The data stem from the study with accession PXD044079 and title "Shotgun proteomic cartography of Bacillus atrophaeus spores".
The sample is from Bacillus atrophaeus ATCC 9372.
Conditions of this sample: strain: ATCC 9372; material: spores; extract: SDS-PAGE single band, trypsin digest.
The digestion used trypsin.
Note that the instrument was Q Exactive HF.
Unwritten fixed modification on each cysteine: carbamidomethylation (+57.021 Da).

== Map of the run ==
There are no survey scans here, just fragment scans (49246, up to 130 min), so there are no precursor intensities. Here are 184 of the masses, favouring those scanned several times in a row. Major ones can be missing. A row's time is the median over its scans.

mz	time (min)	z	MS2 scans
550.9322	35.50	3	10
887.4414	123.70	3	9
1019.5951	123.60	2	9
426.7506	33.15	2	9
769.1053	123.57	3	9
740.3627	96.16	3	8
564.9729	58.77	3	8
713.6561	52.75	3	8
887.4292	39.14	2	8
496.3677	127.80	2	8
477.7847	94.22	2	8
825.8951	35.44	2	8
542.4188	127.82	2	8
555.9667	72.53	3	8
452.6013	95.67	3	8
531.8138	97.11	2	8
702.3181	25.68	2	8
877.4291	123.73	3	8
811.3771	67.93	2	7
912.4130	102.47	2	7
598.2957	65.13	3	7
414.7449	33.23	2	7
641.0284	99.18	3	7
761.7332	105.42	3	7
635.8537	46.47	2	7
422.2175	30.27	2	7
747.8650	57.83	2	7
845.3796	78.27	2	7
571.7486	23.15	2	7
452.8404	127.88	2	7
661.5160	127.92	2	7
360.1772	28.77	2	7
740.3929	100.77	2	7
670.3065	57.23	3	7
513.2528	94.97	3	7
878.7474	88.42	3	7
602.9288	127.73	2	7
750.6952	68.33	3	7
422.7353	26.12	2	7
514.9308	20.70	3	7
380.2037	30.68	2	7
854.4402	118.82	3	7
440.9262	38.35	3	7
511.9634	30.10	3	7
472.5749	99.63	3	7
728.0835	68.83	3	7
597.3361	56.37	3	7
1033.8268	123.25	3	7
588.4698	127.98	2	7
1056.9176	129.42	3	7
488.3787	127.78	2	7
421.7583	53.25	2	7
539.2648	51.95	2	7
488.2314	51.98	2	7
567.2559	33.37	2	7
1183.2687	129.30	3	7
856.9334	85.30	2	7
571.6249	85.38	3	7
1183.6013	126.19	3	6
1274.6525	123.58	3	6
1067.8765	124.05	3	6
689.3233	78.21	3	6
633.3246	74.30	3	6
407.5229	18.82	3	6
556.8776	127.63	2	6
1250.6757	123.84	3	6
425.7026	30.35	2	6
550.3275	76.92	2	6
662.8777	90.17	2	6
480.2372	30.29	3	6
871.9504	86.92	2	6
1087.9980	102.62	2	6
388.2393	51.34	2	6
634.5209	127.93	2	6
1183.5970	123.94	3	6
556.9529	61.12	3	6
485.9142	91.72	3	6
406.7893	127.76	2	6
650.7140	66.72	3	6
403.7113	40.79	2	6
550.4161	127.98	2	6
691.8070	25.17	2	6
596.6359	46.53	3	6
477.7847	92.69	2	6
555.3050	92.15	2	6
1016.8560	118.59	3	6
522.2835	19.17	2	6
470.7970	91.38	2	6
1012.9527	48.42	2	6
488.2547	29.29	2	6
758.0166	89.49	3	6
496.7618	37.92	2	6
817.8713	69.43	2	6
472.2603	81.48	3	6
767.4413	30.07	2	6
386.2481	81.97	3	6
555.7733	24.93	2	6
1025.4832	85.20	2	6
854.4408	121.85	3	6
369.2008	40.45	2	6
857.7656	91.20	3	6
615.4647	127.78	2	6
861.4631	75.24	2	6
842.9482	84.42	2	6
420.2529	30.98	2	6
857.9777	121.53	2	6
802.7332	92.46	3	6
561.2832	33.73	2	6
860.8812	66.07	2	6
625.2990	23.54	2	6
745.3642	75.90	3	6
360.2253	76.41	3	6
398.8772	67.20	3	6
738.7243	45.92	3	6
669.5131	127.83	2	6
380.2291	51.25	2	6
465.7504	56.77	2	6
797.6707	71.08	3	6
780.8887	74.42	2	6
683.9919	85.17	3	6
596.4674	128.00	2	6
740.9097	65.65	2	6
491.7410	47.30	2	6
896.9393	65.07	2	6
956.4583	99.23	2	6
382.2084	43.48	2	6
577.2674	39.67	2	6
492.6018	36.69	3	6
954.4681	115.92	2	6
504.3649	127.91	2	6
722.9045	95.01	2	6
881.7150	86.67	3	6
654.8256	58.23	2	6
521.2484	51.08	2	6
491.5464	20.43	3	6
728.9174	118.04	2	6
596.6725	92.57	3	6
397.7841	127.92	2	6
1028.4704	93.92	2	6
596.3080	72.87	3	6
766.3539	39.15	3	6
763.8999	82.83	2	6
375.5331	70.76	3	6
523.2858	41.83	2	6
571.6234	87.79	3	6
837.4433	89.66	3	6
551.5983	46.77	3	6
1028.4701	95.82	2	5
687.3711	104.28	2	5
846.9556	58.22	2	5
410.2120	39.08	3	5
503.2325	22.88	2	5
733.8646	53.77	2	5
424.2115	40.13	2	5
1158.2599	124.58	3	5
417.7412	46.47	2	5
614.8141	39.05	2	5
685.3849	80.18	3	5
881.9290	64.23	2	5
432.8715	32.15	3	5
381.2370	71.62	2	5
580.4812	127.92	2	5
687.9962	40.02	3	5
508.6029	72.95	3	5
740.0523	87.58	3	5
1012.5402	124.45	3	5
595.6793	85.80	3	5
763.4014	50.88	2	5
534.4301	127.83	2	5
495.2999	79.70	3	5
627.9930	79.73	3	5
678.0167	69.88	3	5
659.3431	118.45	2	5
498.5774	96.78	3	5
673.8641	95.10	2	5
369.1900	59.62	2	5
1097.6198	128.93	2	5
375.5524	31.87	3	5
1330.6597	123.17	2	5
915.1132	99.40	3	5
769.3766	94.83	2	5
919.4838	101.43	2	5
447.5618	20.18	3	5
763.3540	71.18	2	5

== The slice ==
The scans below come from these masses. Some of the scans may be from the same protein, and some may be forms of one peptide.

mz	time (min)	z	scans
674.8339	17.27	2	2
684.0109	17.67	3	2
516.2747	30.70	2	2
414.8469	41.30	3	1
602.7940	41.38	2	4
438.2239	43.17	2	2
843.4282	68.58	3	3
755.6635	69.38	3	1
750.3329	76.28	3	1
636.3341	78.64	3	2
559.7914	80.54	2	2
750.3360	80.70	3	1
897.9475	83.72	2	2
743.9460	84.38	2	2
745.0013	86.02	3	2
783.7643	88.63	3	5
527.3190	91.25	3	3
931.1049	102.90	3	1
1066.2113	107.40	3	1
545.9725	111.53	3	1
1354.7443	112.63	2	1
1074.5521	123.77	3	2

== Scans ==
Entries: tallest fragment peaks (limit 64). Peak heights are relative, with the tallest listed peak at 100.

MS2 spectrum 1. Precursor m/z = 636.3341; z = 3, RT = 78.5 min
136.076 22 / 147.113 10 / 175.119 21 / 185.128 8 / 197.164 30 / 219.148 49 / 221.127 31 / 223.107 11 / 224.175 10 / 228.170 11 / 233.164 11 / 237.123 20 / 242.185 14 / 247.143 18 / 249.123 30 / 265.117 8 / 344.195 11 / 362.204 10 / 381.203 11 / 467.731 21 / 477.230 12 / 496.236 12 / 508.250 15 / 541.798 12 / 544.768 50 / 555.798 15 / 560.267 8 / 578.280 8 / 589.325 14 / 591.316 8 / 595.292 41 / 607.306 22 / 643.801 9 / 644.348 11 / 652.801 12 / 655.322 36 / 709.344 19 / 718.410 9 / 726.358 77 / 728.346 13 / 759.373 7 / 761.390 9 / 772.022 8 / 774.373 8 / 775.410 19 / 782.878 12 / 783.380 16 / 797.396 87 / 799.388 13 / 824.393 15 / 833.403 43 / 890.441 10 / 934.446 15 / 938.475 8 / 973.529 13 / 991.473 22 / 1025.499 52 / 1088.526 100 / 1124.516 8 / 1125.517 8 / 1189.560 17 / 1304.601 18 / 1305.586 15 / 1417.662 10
Candidates, best first:
1) KITFLDTPGHAAFTTMR, 0.99
From: Translation initiation factor IF-2 (infB, A0ABM5LWF1)
Peak annotations:
* 175.12 = y1+
* 221.13 = internal TF-CO
* 224.18 = b2-H2O+
* 242.19 = b2+
* 249.12 = internal TF
* 344.20 = internal ITF-H2O
* 362.20 = internal ITF
* 467.73 = y8++
* 477.23 = internal TFLD
* 496.24 = y9++
* 508.25 = y4+
* 544.77 = y10++
* 555.80 = b10++
* 591.32 = b11++
* 595.29 = y11++
* 643.80 = y12-H2O++
* 652.80 = y12++
* 655.32 = y5+
* 709.34 = y13++
* 718.41 = b6+
* 726.36 = y6+
* 774.37 = y14-NH3++
* 782.88 = y14++
* 783.38 = y14++ iso1
* 797.40 = y7+
* 824.39 = y15-H2O++
* 833.40 = y15++
* 934.45 = y8+
* 973.53 = b9+
* 991.47 = y9+
* 1088.53 = y10+
* 1189.56 = y11+
* 1304.60 = y12+
* 1417.66 = y13+

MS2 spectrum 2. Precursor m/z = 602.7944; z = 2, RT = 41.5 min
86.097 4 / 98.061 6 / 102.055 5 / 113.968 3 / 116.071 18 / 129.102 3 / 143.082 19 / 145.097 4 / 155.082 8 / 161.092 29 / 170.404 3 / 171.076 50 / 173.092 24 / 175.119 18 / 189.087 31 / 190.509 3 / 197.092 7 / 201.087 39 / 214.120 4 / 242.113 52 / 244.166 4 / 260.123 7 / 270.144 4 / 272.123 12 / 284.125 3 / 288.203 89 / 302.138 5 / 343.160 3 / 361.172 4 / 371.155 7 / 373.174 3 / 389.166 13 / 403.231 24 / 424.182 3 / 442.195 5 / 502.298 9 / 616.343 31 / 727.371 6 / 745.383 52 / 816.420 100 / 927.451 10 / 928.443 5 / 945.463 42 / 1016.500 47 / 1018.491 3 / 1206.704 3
Candidates, best first:
1) STAEAENVDIR, 0.99
From: Translation initiation factor IF-2 (infB, A0ABM5LWF1)
Peak annotations:
* 86.10 = immonium L/I
* 102.06 = immonium E
* 145.10 = internal TA-CO
* 155.08 = internal TA-H2O
* 161.09 = a2+
* 171.08 = b2-H2O+
* 173.09 = internal TA
* 175.12 = y1+
* 189.09 = b2+
* 201.09 = internal AE
* 214.12 = internal NV
* 242.11 = b3-H2O+
* 260.12 = b3+
* 272.12 = internal AEA
* 288.20 = y2+
* 343.16 = internal ENV
* 361.17 = a4+
* 371.16 = b4-H2O+
* 373.17 = internal TAEA
* 389.17 = b4+
* 403.23 = y3+
* 442.20 = b5-H2O+
* 502.30 = y4+
* 616.34 = y5+
* 727.37 = y6-H2O+
* 745.38 = y6+
* 816.42 = y7+
* 927.45 = y8-H2O+
* 928.44 = y8-NH3+
* 945.46 = y8+
* 1016.50 = y9+

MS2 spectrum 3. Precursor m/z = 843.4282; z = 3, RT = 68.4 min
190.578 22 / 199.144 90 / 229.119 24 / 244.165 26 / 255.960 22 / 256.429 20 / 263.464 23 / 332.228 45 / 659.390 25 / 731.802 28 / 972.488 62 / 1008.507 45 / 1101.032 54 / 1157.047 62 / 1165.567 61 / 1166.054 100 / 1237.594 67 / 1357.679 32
Candidates, best first:
1) VVEGEAGGITQHIGAYQIEEN(+0.98)GKK, 0.60
From: Translation initiation factor IF-2 (infB, A0ABM5LWF1), if the peptide is right
Peak annotations:
* 199.14 = b2+
* 229.12 = internal VE
* 332.23 = y3+
* 972.49 = y18++
* 1101.03 = y21++
* 1157.05 = y22-NH3++
* 1165.57 = y22++
* 1237.59 = y11+

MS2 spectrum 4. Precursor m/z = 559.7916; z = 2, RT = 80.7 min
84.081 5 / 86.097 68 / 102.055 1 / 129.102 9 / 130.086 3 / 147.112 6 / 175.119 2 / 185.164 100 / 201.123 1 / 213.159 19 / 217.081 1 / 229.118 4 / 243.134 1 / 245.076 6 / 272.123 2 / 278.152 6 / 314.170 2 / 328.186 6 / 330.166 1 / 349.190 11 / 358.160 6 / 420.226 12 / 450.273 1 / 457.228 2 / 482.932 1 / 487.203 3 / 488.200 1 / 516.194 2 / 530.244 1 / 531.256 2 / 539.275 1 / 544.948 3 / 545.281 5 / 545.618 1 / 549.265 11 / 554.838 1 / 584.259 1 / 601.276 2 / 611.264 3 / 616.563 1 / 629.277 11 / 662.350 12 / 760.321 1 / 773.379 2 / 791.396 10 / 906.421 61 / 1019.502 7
Candidates, best first:
1) VIDEIEAAMK, 0.99
From: Translation initiation factor IF-2 (infB, A0ABM5LWF1)
Peak annotations:
* 84.08 = immonium K-NH3
* 86.10 = immonium L/I
* 102.06 = immonium E
* 129.10 = y1-H2O+
* 130.09 = y1-NH3+
* 147.11 = y1+
* 185.16 = a2+
* 201.12 = internal ID-CO
* 213.16 = b2+
* 217.08 = internal DE-CO
* 229.12 = internal ID
* 243.13 = internal EI
* 245.08 = internal DE
* 272.12 = internal EAA
* 278.15 = y2+
* 314.17 = internal IEA
* 328.19 = b3+
* 349.19 = y3+
* 358.16 = internal IDE
* 420.23 = y4+
* 457.23 = b4+
* 487.20 = internal DEIE
* 531.26 = y5-H2O+
* 549.27 = y5+
* 662.35 = y6+
* 773.38 = y7-H2O+
* 791.40 = y7+
* 906.42 = y8+
* 1019.50 = y9+

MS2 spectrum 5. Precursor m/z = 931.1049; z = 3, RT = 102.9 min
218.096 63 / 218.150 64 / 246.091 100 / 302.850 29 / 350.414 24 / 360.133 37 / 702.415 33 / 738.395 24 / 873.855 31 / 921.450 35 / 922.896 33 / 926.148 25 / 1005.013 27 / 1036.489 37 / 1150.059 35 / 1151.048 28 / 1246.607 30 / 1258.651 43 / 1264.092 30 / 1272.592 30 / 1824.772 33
Candidates, best first:
1) NMNMEVNNHMAMIEENAIKQLDAK with an M+3 precursor, 0.40
2) NMNMEVNN(+0.98)HMAMIEENAIKQLDAK with an M+2 precursor, 0.20
3) NMNMEVN(+0.98)NHMAMIEENAIKQLDAK with an M+2 precursor, 0.20
The extra dalton could be deamidation or an isotope peak.
From: Translation initiation factor IF-2 (infB, A0ABM5LWF1)
Peak annotations (best match):
* 218.10 = a2+
* 218.15 = y2+
* 246.09 = b2+
* 360.13 = b3+
* 702.42 = y6+

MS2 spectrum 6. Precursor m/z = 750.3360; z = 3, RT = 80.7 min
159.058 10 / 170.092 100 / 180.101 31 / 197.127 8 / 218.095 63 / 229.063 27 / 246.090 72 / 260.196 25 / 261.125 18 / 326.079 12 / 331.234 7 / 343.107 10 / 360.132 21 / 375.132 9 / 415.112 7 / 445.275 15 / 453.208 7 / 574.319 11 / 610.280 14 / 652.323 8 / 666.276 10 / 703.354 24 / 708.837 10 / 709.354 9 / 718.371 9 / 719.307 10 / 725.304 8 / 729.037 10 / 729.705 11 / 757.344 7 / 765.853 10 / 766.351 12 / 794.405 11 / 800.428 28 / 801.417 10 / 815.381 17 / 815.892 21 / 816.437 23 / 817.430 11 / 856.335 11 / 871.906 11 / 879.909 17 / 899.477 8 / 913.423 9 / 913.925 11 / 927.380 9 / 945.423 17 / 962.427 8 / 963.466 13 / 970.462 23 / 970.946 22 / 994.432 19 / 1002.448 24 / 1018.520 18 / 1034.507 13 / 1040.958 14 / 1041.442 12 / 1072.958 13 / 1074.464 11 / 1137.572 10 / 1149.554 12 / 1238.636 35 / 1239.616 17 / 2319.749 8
Candidates, best first:
1) NMNMEVNNHMAM(+15.99)IEENAIK, 0.70
2) NMNMEVNNHM(+15.99)AMIEENAIK, 0.25
The site of the modification is ambiguous.
From: Translation initiation factor IF-2 (infB, A0ABM5LWF1)
Peak annotations (best match):
* 218.10 = a2+
* 229.06 = b2-NH3+
* 246.09 = b2+
* 260.20 = y2+
* 331.23 = y3+
* 343.11 = b3-NH3+
* 360.13 = b3+
* 375.13 = internal NME
* 445.28 = y4+
* 574.32 = y5+
* 703.35 = y6+
* 708.84 = y12++
* 757.34 = y13-NH3++
* 765.85 = y13++
* 766.35 = y13++ iso1
* 815.38 = y14++
* 816.44 = y7+
* 879.91 = y15++
* 899.48 = y8-CH4SO+
* 913.42 = y16-CH4SO++
* 913.93 = y16-CH4SO++ iso1
* 945.42 = y16++
* 963.47 = y8+
* 1002.45 = y17++
* 1034.51 = y9+

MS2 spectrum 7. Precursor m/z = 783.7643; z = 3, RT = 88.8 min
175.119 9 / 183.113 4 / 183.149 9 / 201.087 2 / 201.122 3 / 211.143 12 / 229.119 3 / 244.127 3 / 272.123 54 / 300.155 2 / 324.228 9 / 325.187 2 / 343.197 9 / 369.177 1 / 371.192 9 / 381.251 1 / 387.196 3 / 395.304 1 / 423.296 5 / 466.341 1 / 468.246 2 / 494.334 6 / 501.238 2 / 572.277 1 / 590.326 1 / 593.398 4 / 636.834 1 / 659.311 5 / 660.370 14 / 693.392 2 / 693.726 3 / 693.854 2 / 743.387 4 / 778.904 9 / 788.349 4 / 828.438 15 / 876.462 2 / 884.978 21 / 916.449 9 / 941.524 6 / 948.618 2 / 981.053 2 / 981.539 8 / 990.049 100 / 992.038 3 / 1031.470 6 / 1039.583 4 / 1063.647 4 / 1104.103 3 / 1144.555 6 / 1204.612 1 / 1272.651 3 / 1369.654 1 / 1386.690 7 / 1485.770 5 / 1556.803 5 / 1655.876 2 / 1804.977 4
Candidates, best first:
1) AAEVPIIVAVNKIDKESANPDR, 0.99
From: Translation initiation factor IF-2 (infB, A0ABM5LWF1)
Peak annotations:
* 175.12 = y1+
* 183.15 = internal PI-CO
* 201.09 = internal AE
* 201.12 = internal EV-CO
* 211.14 = internal PI
* 229.12 = internal EV
* 244.13 = a3+
* 272.12 = b3+
* 300.16 = internal AEV
* 324.23 = internal PII
* 343.20 = a4+
* 371.19 = b4+
* 387.20 = y3+
* 423.30 = internal VPII
* 468.25 = b5+
* 494.33 = internal PIIVA
* 501.24 = y4+
* 572.28 = y5+
* 593.40 = internal PIIVAV
* 636.83 = y11++
* 659.31 = y6+
* 693.39 = y19+++
* 693.73 = y19+++ iso1
* 693.85 = y12++
* 743.39 = y13++
* 778.90 = y14++
* 788.35 = y7+
* 828.44 = y15++
* 876.46 = y16-NH3++
* 884.98 = y16++
* 916.45 = y8+
* 941.52 = y17++
* 981.05 = y18-H2O++
* 981.54 = y18-NH3++
* 990.05 = y18++
* 1031.47 = y9+
* 1039.58 = y19++
* 1104.10 = y20++
* 1144.56 = y10+
* 1272.65 = y11+
* 1369.65 = y12-NH3+
* 1386.69 = y12+
* 1485.77 = y13+
* 1556.80 = y14+
* 1655.88 = y15+

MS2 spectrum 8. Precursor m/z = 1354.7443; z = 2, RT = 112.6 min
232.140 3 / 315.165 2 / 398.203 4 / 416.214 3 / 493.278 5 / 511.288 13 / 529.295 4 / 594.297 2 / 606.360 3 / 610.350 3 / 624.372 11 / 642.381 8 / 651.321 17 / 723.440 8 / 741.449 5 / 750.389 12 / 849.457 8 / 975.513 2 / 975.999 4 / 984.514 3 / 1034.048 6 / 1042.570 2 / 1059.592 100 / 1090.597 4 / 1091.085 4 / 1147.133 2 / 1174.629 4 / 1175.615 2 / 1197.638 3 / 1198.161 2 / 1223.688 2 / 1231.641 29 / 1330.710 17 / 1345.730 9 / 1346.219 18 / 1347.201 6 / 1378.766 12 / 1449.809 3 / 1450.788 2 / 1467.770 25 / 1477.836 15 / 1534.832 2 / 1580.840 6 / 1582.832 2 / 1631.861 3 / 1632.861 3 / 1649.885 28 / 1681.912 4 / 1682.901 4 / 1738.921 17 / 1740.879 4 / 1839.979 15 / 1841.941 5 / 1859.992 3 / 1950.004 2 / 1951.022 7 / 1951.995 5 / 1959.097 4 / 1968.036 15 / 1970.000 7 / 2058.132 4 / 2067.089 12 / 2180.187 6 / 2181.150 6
Candidates, best first:
1) GSVATLLVQTGTLHVGDPIVVGNTFGR, 0.99
From: Translation initiation factor IF-2 (infB, A0ABM5LWF1)
Peak annotations:
* 232.14 = y2+
* 315.17 = b4+
* 398.20 = b5-H2O+
* 416.21 = b5+
* 511.29 = b6-H2O+
* 529.30 = b6+
* 594.30 = y5+
* 624.37 = b7-H2O+
* 642.38 = b7+
* 651.32 = y6+
* 723.44 = b8-H2O+
* 741.45 = b8+
* 750.39 = y7+
* 849.46 = y8+
* 975.51 = y19-H2O++
* 976.00 = y19-NH3++
* 984.51 = y19++
* 1034.05 = y20++
* 1042.57 = y10-NH3+
* 1059.59 = y10+
* 1090.60 = y21++
* 1147.13 = y22++
* 1174.63 = y11+
* 1223.69 = b13-H2O+
* 1231.64 = y12+
* 1330.71 = y13+
* 1345.73 = precursor-H2O++
* 1346.22 = precursor-NH3++
* 1378.77 = b14+
* 1467.77 = y14+
* 1477.84 = b15+
* 1580.84 = y15+
* 1631.86 = b17-H2O+
* 1632.86 = b17-NH3+
* 1649.89 = b17+
* 1681.91 = y16+
* 1738.92 = y17+
* 1839.98 = y18+
* 1950.00 = y19-H2O+
* 1959.10 = b20+
* 1968.04 = y19+
* 2067.09 = y20+
* 2180.19 = y21+

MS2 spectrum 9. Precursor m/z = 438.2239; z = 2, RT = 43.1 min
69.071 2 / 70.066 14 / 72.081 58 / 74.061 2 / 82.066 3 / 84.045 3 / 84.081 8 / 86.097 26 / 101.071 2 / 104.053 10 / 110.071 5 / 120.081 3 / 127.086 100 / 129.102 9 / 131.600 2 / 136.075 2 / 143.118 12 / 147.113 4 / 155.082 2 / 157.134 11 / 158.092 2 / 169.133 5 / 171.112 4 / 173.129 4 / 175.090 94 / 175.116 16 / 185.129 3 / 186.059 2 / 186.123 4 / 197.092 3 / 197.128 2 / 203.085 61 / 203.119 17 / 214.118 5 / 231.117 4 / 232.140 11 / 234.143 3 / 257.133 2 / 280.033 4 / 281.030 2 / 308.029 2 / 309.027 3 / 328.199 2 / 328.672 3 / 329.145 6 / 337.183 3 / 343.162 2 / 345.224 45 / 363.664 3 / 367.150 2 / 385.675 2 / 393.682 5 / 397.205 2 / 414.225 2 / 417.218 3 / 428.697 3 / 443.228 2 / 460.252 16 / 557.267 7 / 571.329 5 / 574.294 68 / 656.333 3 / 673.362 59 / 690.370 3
Candidates, best first:
1) AMVNDLGR, 0.99
From: Translation initiation factor IF-2 (infB, A0ABM5LWF1)
Peak annotations:
* 72.08 = immonium V
* 86.10 = immonium L/I
* 104.05 = immonium M
* 143.12 = internal LG-CO
* 158.09 = y1-NH3+
* 171.11 = internal LG
* 175.09 = a2+
* 175.12 = y1+
* 186.12 = internal VN-CO
* 203.09 = b2+
* 203.12 = internal MV-CO
* 214.12 = internal VN
* 231.12 = internal MV
* 232.14 = y2+
* 328.20 = y3-NH3+
* 328.67 = y6-NH3++
* 329.15 = internal VND
* 337.18 = y6++
* 343.16 = internal NDL
* 345.22 = y3+
* 443.23 = y4-NH3+
* 460.25 = y4+
* 557.27 = y5-NH3+
* 574.29 = y5+
* 656.33 = y6-NH3+
* 673.36 = y6+

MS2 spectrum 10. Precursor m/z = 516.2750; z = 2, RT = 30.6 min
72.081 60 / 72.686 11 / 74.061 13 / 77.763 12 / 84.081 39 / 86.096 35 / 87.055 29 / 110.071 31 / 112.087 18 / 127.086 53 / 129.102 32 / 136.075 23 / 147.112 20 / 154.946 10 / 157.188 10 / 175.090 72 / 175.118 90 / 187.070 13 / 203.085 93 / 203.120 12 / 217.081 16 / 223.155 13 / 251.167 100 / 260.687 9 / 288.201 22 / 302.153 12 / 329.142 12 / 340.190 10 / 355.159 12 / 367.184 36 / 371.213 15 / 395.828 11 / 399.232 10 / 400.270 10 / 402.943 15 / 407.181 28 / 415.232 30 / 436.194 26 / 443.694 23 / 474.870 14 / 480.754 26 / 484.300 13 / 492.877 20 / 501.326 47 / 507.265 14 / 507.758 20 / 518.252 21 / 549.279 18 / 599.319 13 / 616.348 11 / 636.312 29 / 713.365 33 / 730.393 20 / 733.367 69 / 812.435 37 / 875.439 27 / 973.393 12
Compared with scan 9, this peptide measures about 156.10 Da heavier. Shared peaks include that scan's b2+ and y1+. Shifted by that mass, divided by the ion's charge: scan 9's y3+ to 501.33 (y4+ here), y4+ to 616.35 (y5+ here), y5+ to 730.39 (y6+ here), y6++ to 415.23 (y7++ here).
Candidates, best first:
1) AMVNDLGRR, 0.99
From: Translation initiation factor IF-2 (infB, A0ABM5LWF1)
Peak annotations:
* 72.08 = immonium V
* 86.10 = immonium L/I
* 87.06 = immonium N
* 112.09 = immonium R-NH3
* 175.09 = a2+
* 175.12 = y1+
* 203.09 = b2+
* 251.17 = y4++
* 302.15 = b3+
* 329.14 = internal VND
* 371.21 = y3-NH3+
* 415.23 = y7++
* 480.75 = y8++
* 484.30 = y4-NH3+
* 501.33 = y4+
* 507.27 = precursor-H2O++
* 507.76 = precursor-NH3++
* 599.32 = y5-NH3+
* 616.35 = y5+
* 713.37 = y6-NH3+
* 730.39 = y6+
* 812.44 = y7-NH3+
Another precursor seems to contribute: ADNPSLTCR/2 at m/z 517.24, with b2+ 187.07, y3+ 436.19, y4+ 549.28, y5+ 636.31, y6+ 733.37

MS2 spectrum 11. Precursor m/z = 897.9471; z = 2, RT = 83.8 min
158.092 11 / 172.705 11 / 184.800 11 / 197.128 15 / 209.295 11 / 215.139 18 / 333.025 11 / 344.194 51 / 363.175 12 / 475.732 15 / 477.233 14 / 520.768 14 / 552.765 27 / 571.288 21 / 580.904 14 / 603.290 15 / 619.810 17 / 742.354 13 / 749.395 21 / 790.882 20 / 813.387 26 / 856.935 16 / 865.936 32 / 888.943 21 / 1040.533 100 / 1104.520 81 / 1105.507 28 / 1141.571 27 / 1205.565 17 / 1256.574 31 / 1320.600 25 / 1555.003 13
Candidates, best first:
1) ITFLDTPGHAAFTTM(+15.99)R, 0.90
From: Translation initiation factor IF-2 (infB, A0ABM5LWF1)
Peak annotations:
* 158.09 = y1-NH3+
* 197.13 = b2-H2O+
* 215.14 = b2+
* 344.19 = b3-H2O+
* 363.18 = internal PGHA
* 475.73 = y8++
* 477.23 = internal TFLD
* 520.77 = y10-CH4SO++
* 552.77 = y10++
* 571.29 = y11-CH4SO++
* 603.29 = y11++
* 742.35 = y6+
* 749.40 = y7-CH4SO+
* 790.88 = y14++
* 813.39 = y7+
* 888.94 = precursor-H2O++
* 1104.52 = y10+
* 1141.57 = y11-CH4SO+
* 1205.57 = y11+
* 1320.60 = y12+

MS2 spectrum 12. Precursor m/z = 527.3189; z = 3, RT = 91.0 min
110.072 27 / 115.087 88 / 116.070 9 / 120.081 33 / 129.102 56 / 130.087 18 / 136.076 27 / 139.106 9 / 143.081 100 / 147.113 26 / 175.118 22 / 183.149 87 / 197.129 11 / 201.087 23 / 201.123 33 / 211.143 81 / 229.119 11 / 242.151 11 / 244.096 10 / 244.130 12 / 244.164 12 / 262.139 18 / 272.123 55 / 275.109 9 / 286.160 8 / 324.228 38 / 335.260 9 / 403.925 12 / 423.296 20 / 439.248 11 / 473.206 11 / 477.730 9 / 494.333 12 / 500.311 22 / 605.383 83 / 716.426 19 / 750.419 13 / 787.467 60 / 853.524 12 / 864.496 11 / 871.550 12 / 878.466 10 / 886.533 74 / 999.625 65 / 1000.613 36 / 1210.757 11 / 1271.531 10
Against scan 7, the neutral mass is about 769.34 Da lighter. Shared peaks include that scan's b3+. Shifted by that mass: that scan's y8+ to 147.11 (y1+ here), y9+ to 262.14 (y2+ here), y13+ to 716.43 (y6+ here), y14+ to 787.47 (y7+ here), y15+ to 886.53 (y8+ here).
Candidates, best first:
1) AAEVPIIVAVNKIDK, 0.99
From: Translation initiation factor IF-2 (infB, A0ABM5LWF1)
Peak annotations:
* 115.09 = a2+
* 129.10 = y1-H2O+
* 130.09 = y1-NH3+
* 143.08 = b2+
* 147.11 = y1+
* 183.15 = internal PI-CO
* 197.13 = internal VP
* 201.09 = internal AE
* 201.12 = internal EV-CO
* 211.14 = internal PI
* 229.12 = internal EV
* 244.13 = a3+
* 262.14 = y2+
* 272.12 = b3+
* 324.23 = internal PII
* 423.30 = internal VPII
* 494.33 = internal PIIVA
* 500.31 = y9++
* 605.38 = y11++
* 716.43 = y6+
* 787.47 = y7+
* 886.53 = y8+
* 999.63 = y9+

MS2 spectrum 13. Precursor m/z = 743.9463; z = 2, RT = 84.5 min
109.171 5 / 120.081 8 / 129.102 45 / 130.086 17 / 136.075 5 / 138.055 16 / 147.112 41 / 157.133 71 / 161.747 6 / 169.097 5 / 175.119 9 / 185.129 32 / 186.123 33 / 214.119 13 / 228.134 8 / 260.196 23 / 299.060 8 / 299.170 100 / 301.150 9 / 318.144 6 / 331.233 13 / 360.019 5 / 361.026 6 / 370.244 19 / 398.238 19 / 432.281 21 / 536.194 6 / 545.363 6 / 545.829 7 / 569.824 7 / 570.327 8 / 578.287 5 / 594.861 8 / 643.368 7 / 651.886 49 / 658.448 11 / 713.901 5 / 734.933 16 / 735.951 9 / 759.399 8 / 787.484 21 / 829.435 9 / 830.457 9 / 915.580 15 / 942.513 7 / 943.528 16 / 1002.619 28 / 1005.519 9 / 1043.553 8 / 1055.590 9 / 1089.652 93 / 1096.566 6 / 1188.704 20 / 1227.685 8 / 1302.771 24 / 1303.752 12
Candidates, best first:
1) AINVSSKEILTALK, 0.99
From: Translation initiation factor IF-2 (infB, A0ABM5LWF1)
Peak annotations:
* 129.10 = y1-H2O+
* 130.09 = y1-NH3+
* 147.11 = y1+
* 157.13 = a2+
* 185.13 = b2+
* 186.12 = internal NV-CO
* 214.12 = internal NV
* 228.13 = internal IN
* 260.20 = y2+
* 299.17 = b3+
* 301.15 = internal NVS
* 331.23 = y3+
* 370.24 = a4+
* 398.24 = b4+
* 432.28 = y4+
* 545.36 = y5+
* 569.82 = b11-H2O++
* 570.33 = b11-NH3++
* 594.86 = y11++
* 643.37 = y12-NH3++
* 651.89 = y12++
* 658.45 = y6+
* 734.93 = precursor-H2O++
* 787.48 = y7+
* 829.44 = b8+
* 915.58 = y8+
* 942.51 = b9+
* 1002.62 = y9+
* 1055.59 = b10+
* 1089.65 = y10+
* 1188.70 = y11+
* 1227.69 = b12+
* 1302.77 = y12+

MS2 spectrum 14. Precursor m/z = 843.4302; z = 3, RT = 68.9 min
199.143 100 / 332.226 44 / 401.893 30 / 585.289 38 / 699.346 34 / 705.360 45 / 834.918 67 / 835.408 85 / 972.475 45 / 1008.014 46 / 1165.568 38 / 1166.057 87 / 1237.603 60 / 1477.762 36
Candidates, best first:
1) VVEGEAGGITQHIGAYQIEEN(+0.98)GKK, 0.60
From: Translation initiation factor IF-2 (infB, A0ABM5LWF1), if the peptide is right
Peak annotations:
* 199.14 = b2+
* 332.23 = y3+
* 585.29 = b6+
* 1008.01 = y19++
* 1165.57 = y22++
* 1237.60 = y11+

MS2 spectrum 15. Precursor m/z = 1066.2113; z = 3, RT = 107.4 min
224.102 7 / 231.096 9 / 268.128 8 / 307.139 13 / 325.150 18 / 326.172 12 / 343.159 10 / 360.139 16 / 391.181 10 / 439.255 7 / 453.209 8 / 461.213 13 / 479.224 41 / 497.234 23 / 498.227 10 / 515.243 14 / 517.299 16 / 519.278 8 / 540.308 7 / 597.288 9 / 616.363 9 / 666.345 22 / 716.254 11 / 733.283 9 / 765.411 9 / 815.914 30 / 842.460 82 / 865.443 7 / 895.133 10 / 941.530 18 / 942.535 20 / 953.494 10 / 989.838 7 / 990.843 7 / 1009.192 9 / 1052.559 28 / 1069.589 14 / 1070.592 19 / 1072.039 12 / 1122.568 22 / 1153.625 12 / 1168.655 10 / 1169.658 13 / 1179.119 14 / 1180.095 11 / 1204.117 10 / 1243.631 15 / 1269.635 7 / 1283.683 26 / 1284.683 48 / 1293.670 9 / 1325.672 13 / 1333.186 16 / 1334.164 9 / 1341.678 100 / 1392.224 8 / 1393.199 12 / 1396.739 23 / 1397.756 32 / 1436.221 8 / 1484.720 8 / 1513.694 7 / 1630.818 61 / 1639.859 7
Candidates, best first:
1) TAGPSTPVEITGLNEVPHAGDQFLVFKDEK, 0.99
From: Translation initiation factor IF-2 (infB, A0ABM5LWF1)
Peak annotations:
* 325.15 = internal NEV-H2O
* 326.17 = internal PVE
* 343.16 = internal NEV
* 391.18 = y3+
* 439.26 = internal PVEI
* 497.23 = b6-H2O+
* 515.24 = b6+
* 519.28 = y4+
* 666.35 = y5+
* 765.41 = y6+
* 815.91 = y14++
* 865.44 = y15++
* 953.49 = b10+
* 989.84 = y27+++
* 1072.04 = y19++
* 1122.57 = y20++
* 1153.63 = y9+
* 1179.12 = y21++
* 1243.63 = y22++
* 1325.67 = y11+
* 1333.19 = y24-NH3++
* 1341.68 = y24++
* 1392.22 = y25++
* 1630.82 = y14+
Another precursor seems to contribute: TEEMNQIDVQVPEVGDVVK/2 at m/z 1065.03, with b2+ 231.10, b3+ 360.14, y5+ 517.30, y6+ 616.36, b6+ 733.28, y8+ 842.46, y9+ 941.53, y10+ 1069.59, y11+ 1168.66, y12+ 1283.68

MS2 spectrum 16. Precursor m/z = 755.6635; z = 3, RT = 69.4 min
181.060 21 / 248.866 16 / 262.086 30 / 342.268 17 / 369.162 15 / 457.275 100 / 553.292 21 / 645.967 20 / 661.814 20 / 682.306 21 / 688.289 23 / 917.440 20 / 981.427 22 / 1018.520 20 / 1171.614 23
Candidates, best first:
1) NM(+15.99)NM(+15.99)EVNNHMAMIEENAIK, 0.30
2) NM(+15.99)NMEVNNHM(+15.99)AMIEENAIK, 0.20
3) NM(+15.99)NMEVNNHMAM(+15.99)IEENAIK, 0.05
The site of the modification is ambiguous.
From: Translation initiation factor IF-2 (infB, A0ABM5LWF1), if the peptide is right
Peak annotations (best match):
* 262.09 = b2+
* 1018.52 = y9+

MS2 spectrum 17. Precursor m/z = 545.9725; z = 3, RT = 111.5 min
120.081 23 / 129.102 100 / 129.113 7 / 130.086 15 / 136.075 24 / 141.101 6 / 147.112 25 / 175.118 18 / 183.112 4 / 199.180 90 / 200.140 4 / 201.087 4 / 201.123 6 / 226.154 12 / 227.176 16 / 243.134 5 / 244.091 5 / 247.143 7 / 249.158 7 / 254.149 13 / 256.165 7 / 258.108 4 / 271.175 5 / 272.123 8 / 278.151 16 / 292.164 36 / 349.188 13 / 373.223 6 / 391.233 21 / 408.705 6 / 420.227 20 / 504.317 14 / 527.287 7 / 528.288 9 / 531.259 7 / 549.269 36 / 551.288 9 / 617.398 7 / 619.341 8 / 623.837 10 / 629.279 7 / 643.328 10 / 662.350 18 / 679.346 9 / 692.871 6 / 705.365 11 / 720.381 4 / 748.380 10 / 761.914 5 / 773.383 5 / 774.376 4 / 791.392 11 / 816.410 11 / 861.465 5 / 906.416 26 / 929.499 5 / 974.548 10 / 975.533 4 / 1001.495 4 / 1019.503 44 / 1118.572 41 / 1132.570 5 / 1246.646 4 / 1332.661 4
Compared with scan 4, the neutral mass is about 517.33 Da heavier. Shared peaks include scan 4's y2+, y3+, y4+, y5+, y6+, y7+, y8+ and y9+. Shifted by that mass: scan 4's b4+ to 974.55 (b8+ here).
Candidates, best first:
1) IIYKVIDEIEAAMK, 0.99
From: Translation initiation factor IF-2 (infB, A0ABM5LWF1)
Peak annotations:
* 129.10 = y1-H2O+
* 130.09 = y1-NH3+
* 136.08 = immonium Y
* 147.11 = y1+
* 199.18 = a2+
* 201.09 = internal EA
* 227.18 = b2+
* 243.13 = internal EI
* 272.12 = internal EAA
* 278.15 = y2+
* 292.16 = internal YK
* 349.19 = y3+
* 391.23 = internal YKV
* 420.23 = y4+
* 504.32 = internal IYKV
* 531.26 = y5-H2O+
* 549.27 = y5+
* 617.40 = b5+
* 623.84 = y11++
* 662.35 = y6+
* 705.37 = y12++
* 761.91 = y13++
* 773.38 = y7-H2O+
* 774.38 = y7-NH3+
* 791.39 = y7+
* 906.42 = y8+
* 974.55 = b8+
* 1001.50 = y9-H2O+
* 1019.50 = y9+
* 1118.57 = y10+
* 1246.65 = y11+

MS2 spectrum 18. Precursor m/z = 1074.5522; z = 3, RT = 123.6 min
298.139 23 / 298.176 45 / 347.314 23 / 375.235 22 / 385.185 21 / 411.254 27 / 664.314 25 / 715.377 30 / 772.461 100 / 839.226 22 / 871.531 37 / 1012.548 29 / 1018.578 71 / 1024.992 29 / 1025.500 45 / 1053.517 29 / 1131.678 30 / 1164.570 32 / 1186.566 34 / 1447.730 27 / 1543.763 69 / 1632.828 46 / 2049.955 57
Candidates, best first:
1) VMQELTEYGLVPEAWGGETIFVPLSALSGK, 0.60
From: Translation initiation factor IF-2 (infB, A0ABM5LWF1), if the peptide is right
Peak annotations:
* 298.14 = internal PEA
* 298.18 = internal PLS
* 772.46 = y8+
* 871.53 = y9+
* 1131.68 = y11+
* 1164.57 = b10+

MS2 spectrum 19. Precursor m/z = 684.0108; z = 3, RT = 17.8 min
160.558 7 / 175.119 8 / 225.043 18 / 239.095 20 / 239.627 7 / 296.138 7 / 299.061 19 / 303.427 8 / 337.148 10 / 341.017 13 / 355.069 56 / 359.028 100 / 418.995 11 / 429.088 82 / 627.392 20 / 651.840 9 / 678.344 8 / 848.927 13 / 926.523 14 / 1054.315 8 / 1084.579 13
Candidates, best first:
1) QPQGGNQQQSAGNQPNKIR, 0.90
From: Translation initiation factor IF-2 (infB, A0ABM5LWF1)
Peak annotations:
* 175.12 = y1+
* 337.15 = b3-NH3+
* 627.39 = y5+
* 678.34 = precursor-NH3+++
* 848.93 = y16++
* 926.52 = y8+
* 1084.58 = y10+

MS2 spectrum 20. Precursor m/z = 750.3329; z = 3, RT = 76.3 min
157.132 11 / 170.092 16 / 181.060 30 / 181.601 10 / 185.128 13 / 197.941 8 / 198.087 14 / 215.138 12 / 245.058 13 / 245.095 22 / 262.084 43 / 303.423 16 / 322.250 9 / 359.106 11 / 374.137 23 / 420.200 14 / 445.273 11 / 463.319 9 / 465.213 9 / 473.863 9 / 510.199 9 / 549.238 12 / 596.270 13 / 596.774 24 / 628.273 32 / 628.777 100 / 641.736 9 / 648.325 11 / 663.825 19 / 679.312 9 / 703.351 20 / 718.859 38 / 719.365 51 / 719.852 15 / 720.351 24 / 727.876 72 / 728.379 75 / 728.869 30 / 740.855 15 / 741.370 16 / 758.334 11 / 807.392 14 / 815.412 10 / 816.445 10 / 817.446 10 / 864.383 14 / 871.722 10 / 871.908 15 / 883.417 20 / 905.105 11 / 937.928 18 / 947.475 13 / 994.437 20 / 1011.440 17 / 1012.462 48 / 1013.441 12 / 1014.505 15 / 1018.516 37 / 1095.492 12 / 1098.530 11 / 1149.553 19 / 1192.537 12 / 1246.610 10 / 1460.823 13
Candidates, best first:
1) NM(+15.99)NMEVNNHMAMIEENAIK, 0.99
From: Translation initiation factor IF-2 (infB, A0ABM5LWF1)
Peak annotations:
* 198.09 = b2-CH4SO+
* 245.06 = b2-NH3+
* 262.08 = b2+
* 359.11 = b3-NH3+
* 445.27 = y4+
* 703.35 = y6+
* 807.39 = y14++
* 816.45 = y7+
* 817.45 = y7+ iso1
* 871.91 = y15++
* 947.48 = y8+
* 994.44 = y17++
* 1018.52 = y9+
* 1149.55 = y10+

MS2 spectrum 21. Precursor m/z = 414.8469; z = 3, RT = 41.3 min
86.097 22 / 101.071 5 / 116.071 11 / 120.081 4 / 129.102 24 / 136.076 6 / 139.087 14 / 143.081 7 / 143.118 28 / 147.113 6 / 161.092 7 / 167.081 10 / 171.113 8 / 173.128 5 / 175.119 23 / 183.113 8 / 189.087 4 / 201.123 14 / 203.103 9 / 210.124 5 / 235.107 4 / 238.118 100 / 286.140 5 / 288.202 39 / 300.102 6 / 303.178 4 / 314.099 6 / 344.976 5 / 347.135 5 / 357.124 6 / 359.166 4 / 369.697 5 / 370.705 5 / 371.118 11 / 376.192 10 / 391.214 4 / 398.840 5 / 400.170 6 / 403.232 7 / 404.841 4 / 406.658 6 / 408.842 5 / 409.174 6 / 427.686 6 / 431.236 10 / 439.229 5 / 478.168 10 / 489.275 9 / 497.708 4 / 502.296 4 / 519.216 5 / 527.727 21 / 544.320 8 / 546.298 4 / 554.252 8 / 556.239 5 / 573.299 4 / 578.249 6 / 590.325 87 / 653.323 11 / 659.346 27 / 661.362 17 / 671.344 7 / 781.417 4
Relative to scan 2, this peptide measures about 37.94 Da heavier. Recurring here: scan 2's b2+, y1+, y2+, y3+ and y4+.
Candidates, best first:
1) STAEAENVDIR, carrying a calcium ion in place of two protons (+37.947 Da) at an undetermined site, 0.90
From: Translation initiation factor IF-2 (infB, A0ABM5LWF1)
Peak annotations:
* 86.10 = immonium L/I
* 161.09 = a2+
* 175.12 = y1+
* 189.09 = b2+
* 288.20 = y2+
* 403.23 = y3+
* 408.84 = precursor-H2O+++
* 409.17 = precursor-NH3+++
* 427.69 = y7++
* 502.30 = y4+
* 519.22 = y9-NH3++
* 527.73 = y9++
* 578.25 = y10++

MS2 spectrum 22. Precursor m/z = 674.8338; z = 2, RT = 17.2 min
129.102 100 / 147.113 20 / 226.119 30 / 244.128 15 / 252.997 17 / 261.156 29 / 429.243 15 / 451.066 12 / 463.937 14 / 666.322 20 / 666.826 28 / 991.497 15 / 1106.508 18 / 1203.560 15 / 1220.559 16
Candidates, best first:
1) KNDVQNNQFNK, 0.99
From: Translation initiation factor IF-2 (infB, A0ABM5LWF1)
Peak annotations:
* 129.10 = y1-H2O+
* 147.11 = y1+
* 226.12 = b2-NH3+
* 244.13 = y2-NH3+
* 261.16 = y2+
* 666.32 = precursor-NH3++
* 666.83 = precursor-NH3++ iso1
* 991.50 = y8+
* 1220.56 = y10+

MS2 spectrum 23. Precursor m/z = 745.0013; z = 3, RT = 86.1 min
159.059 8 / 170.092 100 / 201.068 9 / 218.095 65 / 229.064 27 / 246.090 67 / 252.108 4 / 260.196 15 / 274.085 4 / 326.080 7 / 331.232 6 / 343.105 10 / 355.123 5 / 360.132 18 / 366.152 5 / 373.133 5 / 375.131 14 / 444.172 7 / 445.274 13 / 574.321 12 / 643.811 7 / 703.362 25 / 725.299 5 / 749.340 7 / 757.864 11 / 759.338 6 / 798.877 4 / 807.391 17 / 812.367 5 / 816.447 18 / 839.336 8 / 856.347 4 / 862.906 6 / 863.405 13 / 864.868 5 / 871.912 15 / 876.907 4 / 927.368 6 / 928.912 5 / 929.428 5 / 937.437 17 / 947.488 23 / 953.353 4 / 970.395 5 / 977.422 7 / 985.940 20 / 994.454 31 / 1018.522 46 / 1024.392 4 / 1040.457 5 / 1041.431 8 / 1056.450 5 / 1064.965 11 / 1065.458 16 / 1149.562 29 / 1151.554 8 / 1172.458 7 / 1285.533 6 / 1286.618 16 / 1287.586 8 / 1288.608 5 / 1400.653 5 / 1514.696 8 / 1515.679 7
Relative to scan 20, this peptide measures about 15.99 Da lighter. Shared peaks include that scan's y6+, y7+, y8+, y9+, y10+, y14++, y15++ and y17++. Shifted by that mass: that scan's b2+ to 246.09.
Candidates, best first:
1) NMNMEVNNHMAMIEENAIK, 0.99
From: Translation initiation factor IF-2 (infB, A0ABM5LWF1)
Peak annotations:
* 218.10 = a2+
* 229.06 = b2-NH3+
* 246.09 = b2+
* 252.11 = internal NH
* 260.20 = y2+
* 331.23 = y3+
* 343.11 = b3-NH3+
* 355.12 = internal EEN-H2O
* 360.13 = b3+
* 366.15 = internal NNH
* 373.13 = internal EEN
* 375.13 = internal NME
* 444.17 = internal EENA
* 445.27 = y4+
* 574.32 = y5+
* 643.81 = y11++
* 703.36 = y6+
* 749.34 = y13-NH3++
* 757.86 = y13++
* 798.88 = y14-NH3++
* 807.39 = y14++
* 816.45 = y7+
* 862.91 = y15-H2O++
* 863.41 = y15-NH3++
* 871.91 = y15++
* 928.91 = y16-NH3++
* 937.44 = y16++
* 947.49 = y8+
* 985.94 = y17-NH3++
* 994.45 = y17++
* 1018.52 = y9+
* 1149.56 = y10+
* 1286.62 = y11+
* 1400.65 = y12+
* 1514.70 = y13+

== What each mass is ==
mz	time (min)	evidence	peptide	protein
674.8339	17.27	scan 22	KNDVQNNQFNK	infB
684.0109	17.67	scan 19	QPQGGNQQQSAGNQPNKIR	infB
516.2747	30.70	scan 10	AMVNDLGRR	infB
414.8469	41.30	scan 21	STAEAENVDIR plus a calcium ion in place of two protons (+37.947 Da), site not determined	infB
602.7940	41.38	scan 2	STAEAENVDIR	infB
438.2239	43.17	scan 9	AMVNDLGR	infB
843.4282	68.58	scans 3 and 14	VVEGEAGGITQHIGAYQIEEN(+0.98)GKK (uncertain)	infB, if the peptide is right
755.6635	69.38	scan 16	NM(+15.99)NM(+15.99)EVNNHMAMIEENAIK (only a guess)	infB, if the peptide is right
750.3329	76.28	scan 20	NM(+15.99)NMEVNNHMAMIEENAIK	infB
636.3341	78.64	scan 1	KITFLDTPGHAAFTTMR	infB
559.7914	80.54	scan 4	VIDEIEAAMK	infB
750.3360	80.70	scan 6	NMNMEVNNHMAM(+15.99)IEENAIK (site uncertain)	infB
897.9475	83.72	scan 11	ITFLDTPGHAAFTTM(+15.99)R	infB
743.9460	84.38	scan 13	AINVSSKEILTALK	infB
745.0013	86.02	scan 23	NMNMEVNNHMAMIEENAIK	infB
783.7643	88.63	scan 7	AAEVPIIVAVNKIDKESANPDR	infB
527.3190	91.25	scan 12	AAEVPIIVAVNKIDK	infB
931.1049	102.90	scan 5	NMNMEVNNHMAMIEENAIKQLDAK with an M+3 precursor (uncertain)	infB
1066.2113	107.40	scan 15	TAGPSTPVEITGLNEVPHAGDQFLVFKDEK	infB
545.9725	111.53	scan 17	IIYKVIDEIEAAMK	infB
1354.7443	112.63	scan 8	GSVATLLVQTGTLHVGDPIVVGNTFGR	infB
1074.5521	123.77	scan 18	VMQELTEYGLVPEAWGGETIFVPLSALSGK (uncertain)	infB, if the peptide is right

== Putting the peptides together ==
- Scans 1, 2, 4, 5, 6, 7, 8, 9, 10, 11, 12, 13, 15, 17, 19, 20, 21, 22 and 23: 16 peptides of Translation initiation factor IF-2 (infB, A0ABM5LWF1). These scans cover residues 12-49, 70-88, 92-102, 271-287, 320-341, 411-437, 440-448, 451-480, 588-598 and 602-615 of its 720 residues. Scans 3, 14, 16 and 18 may belong here too.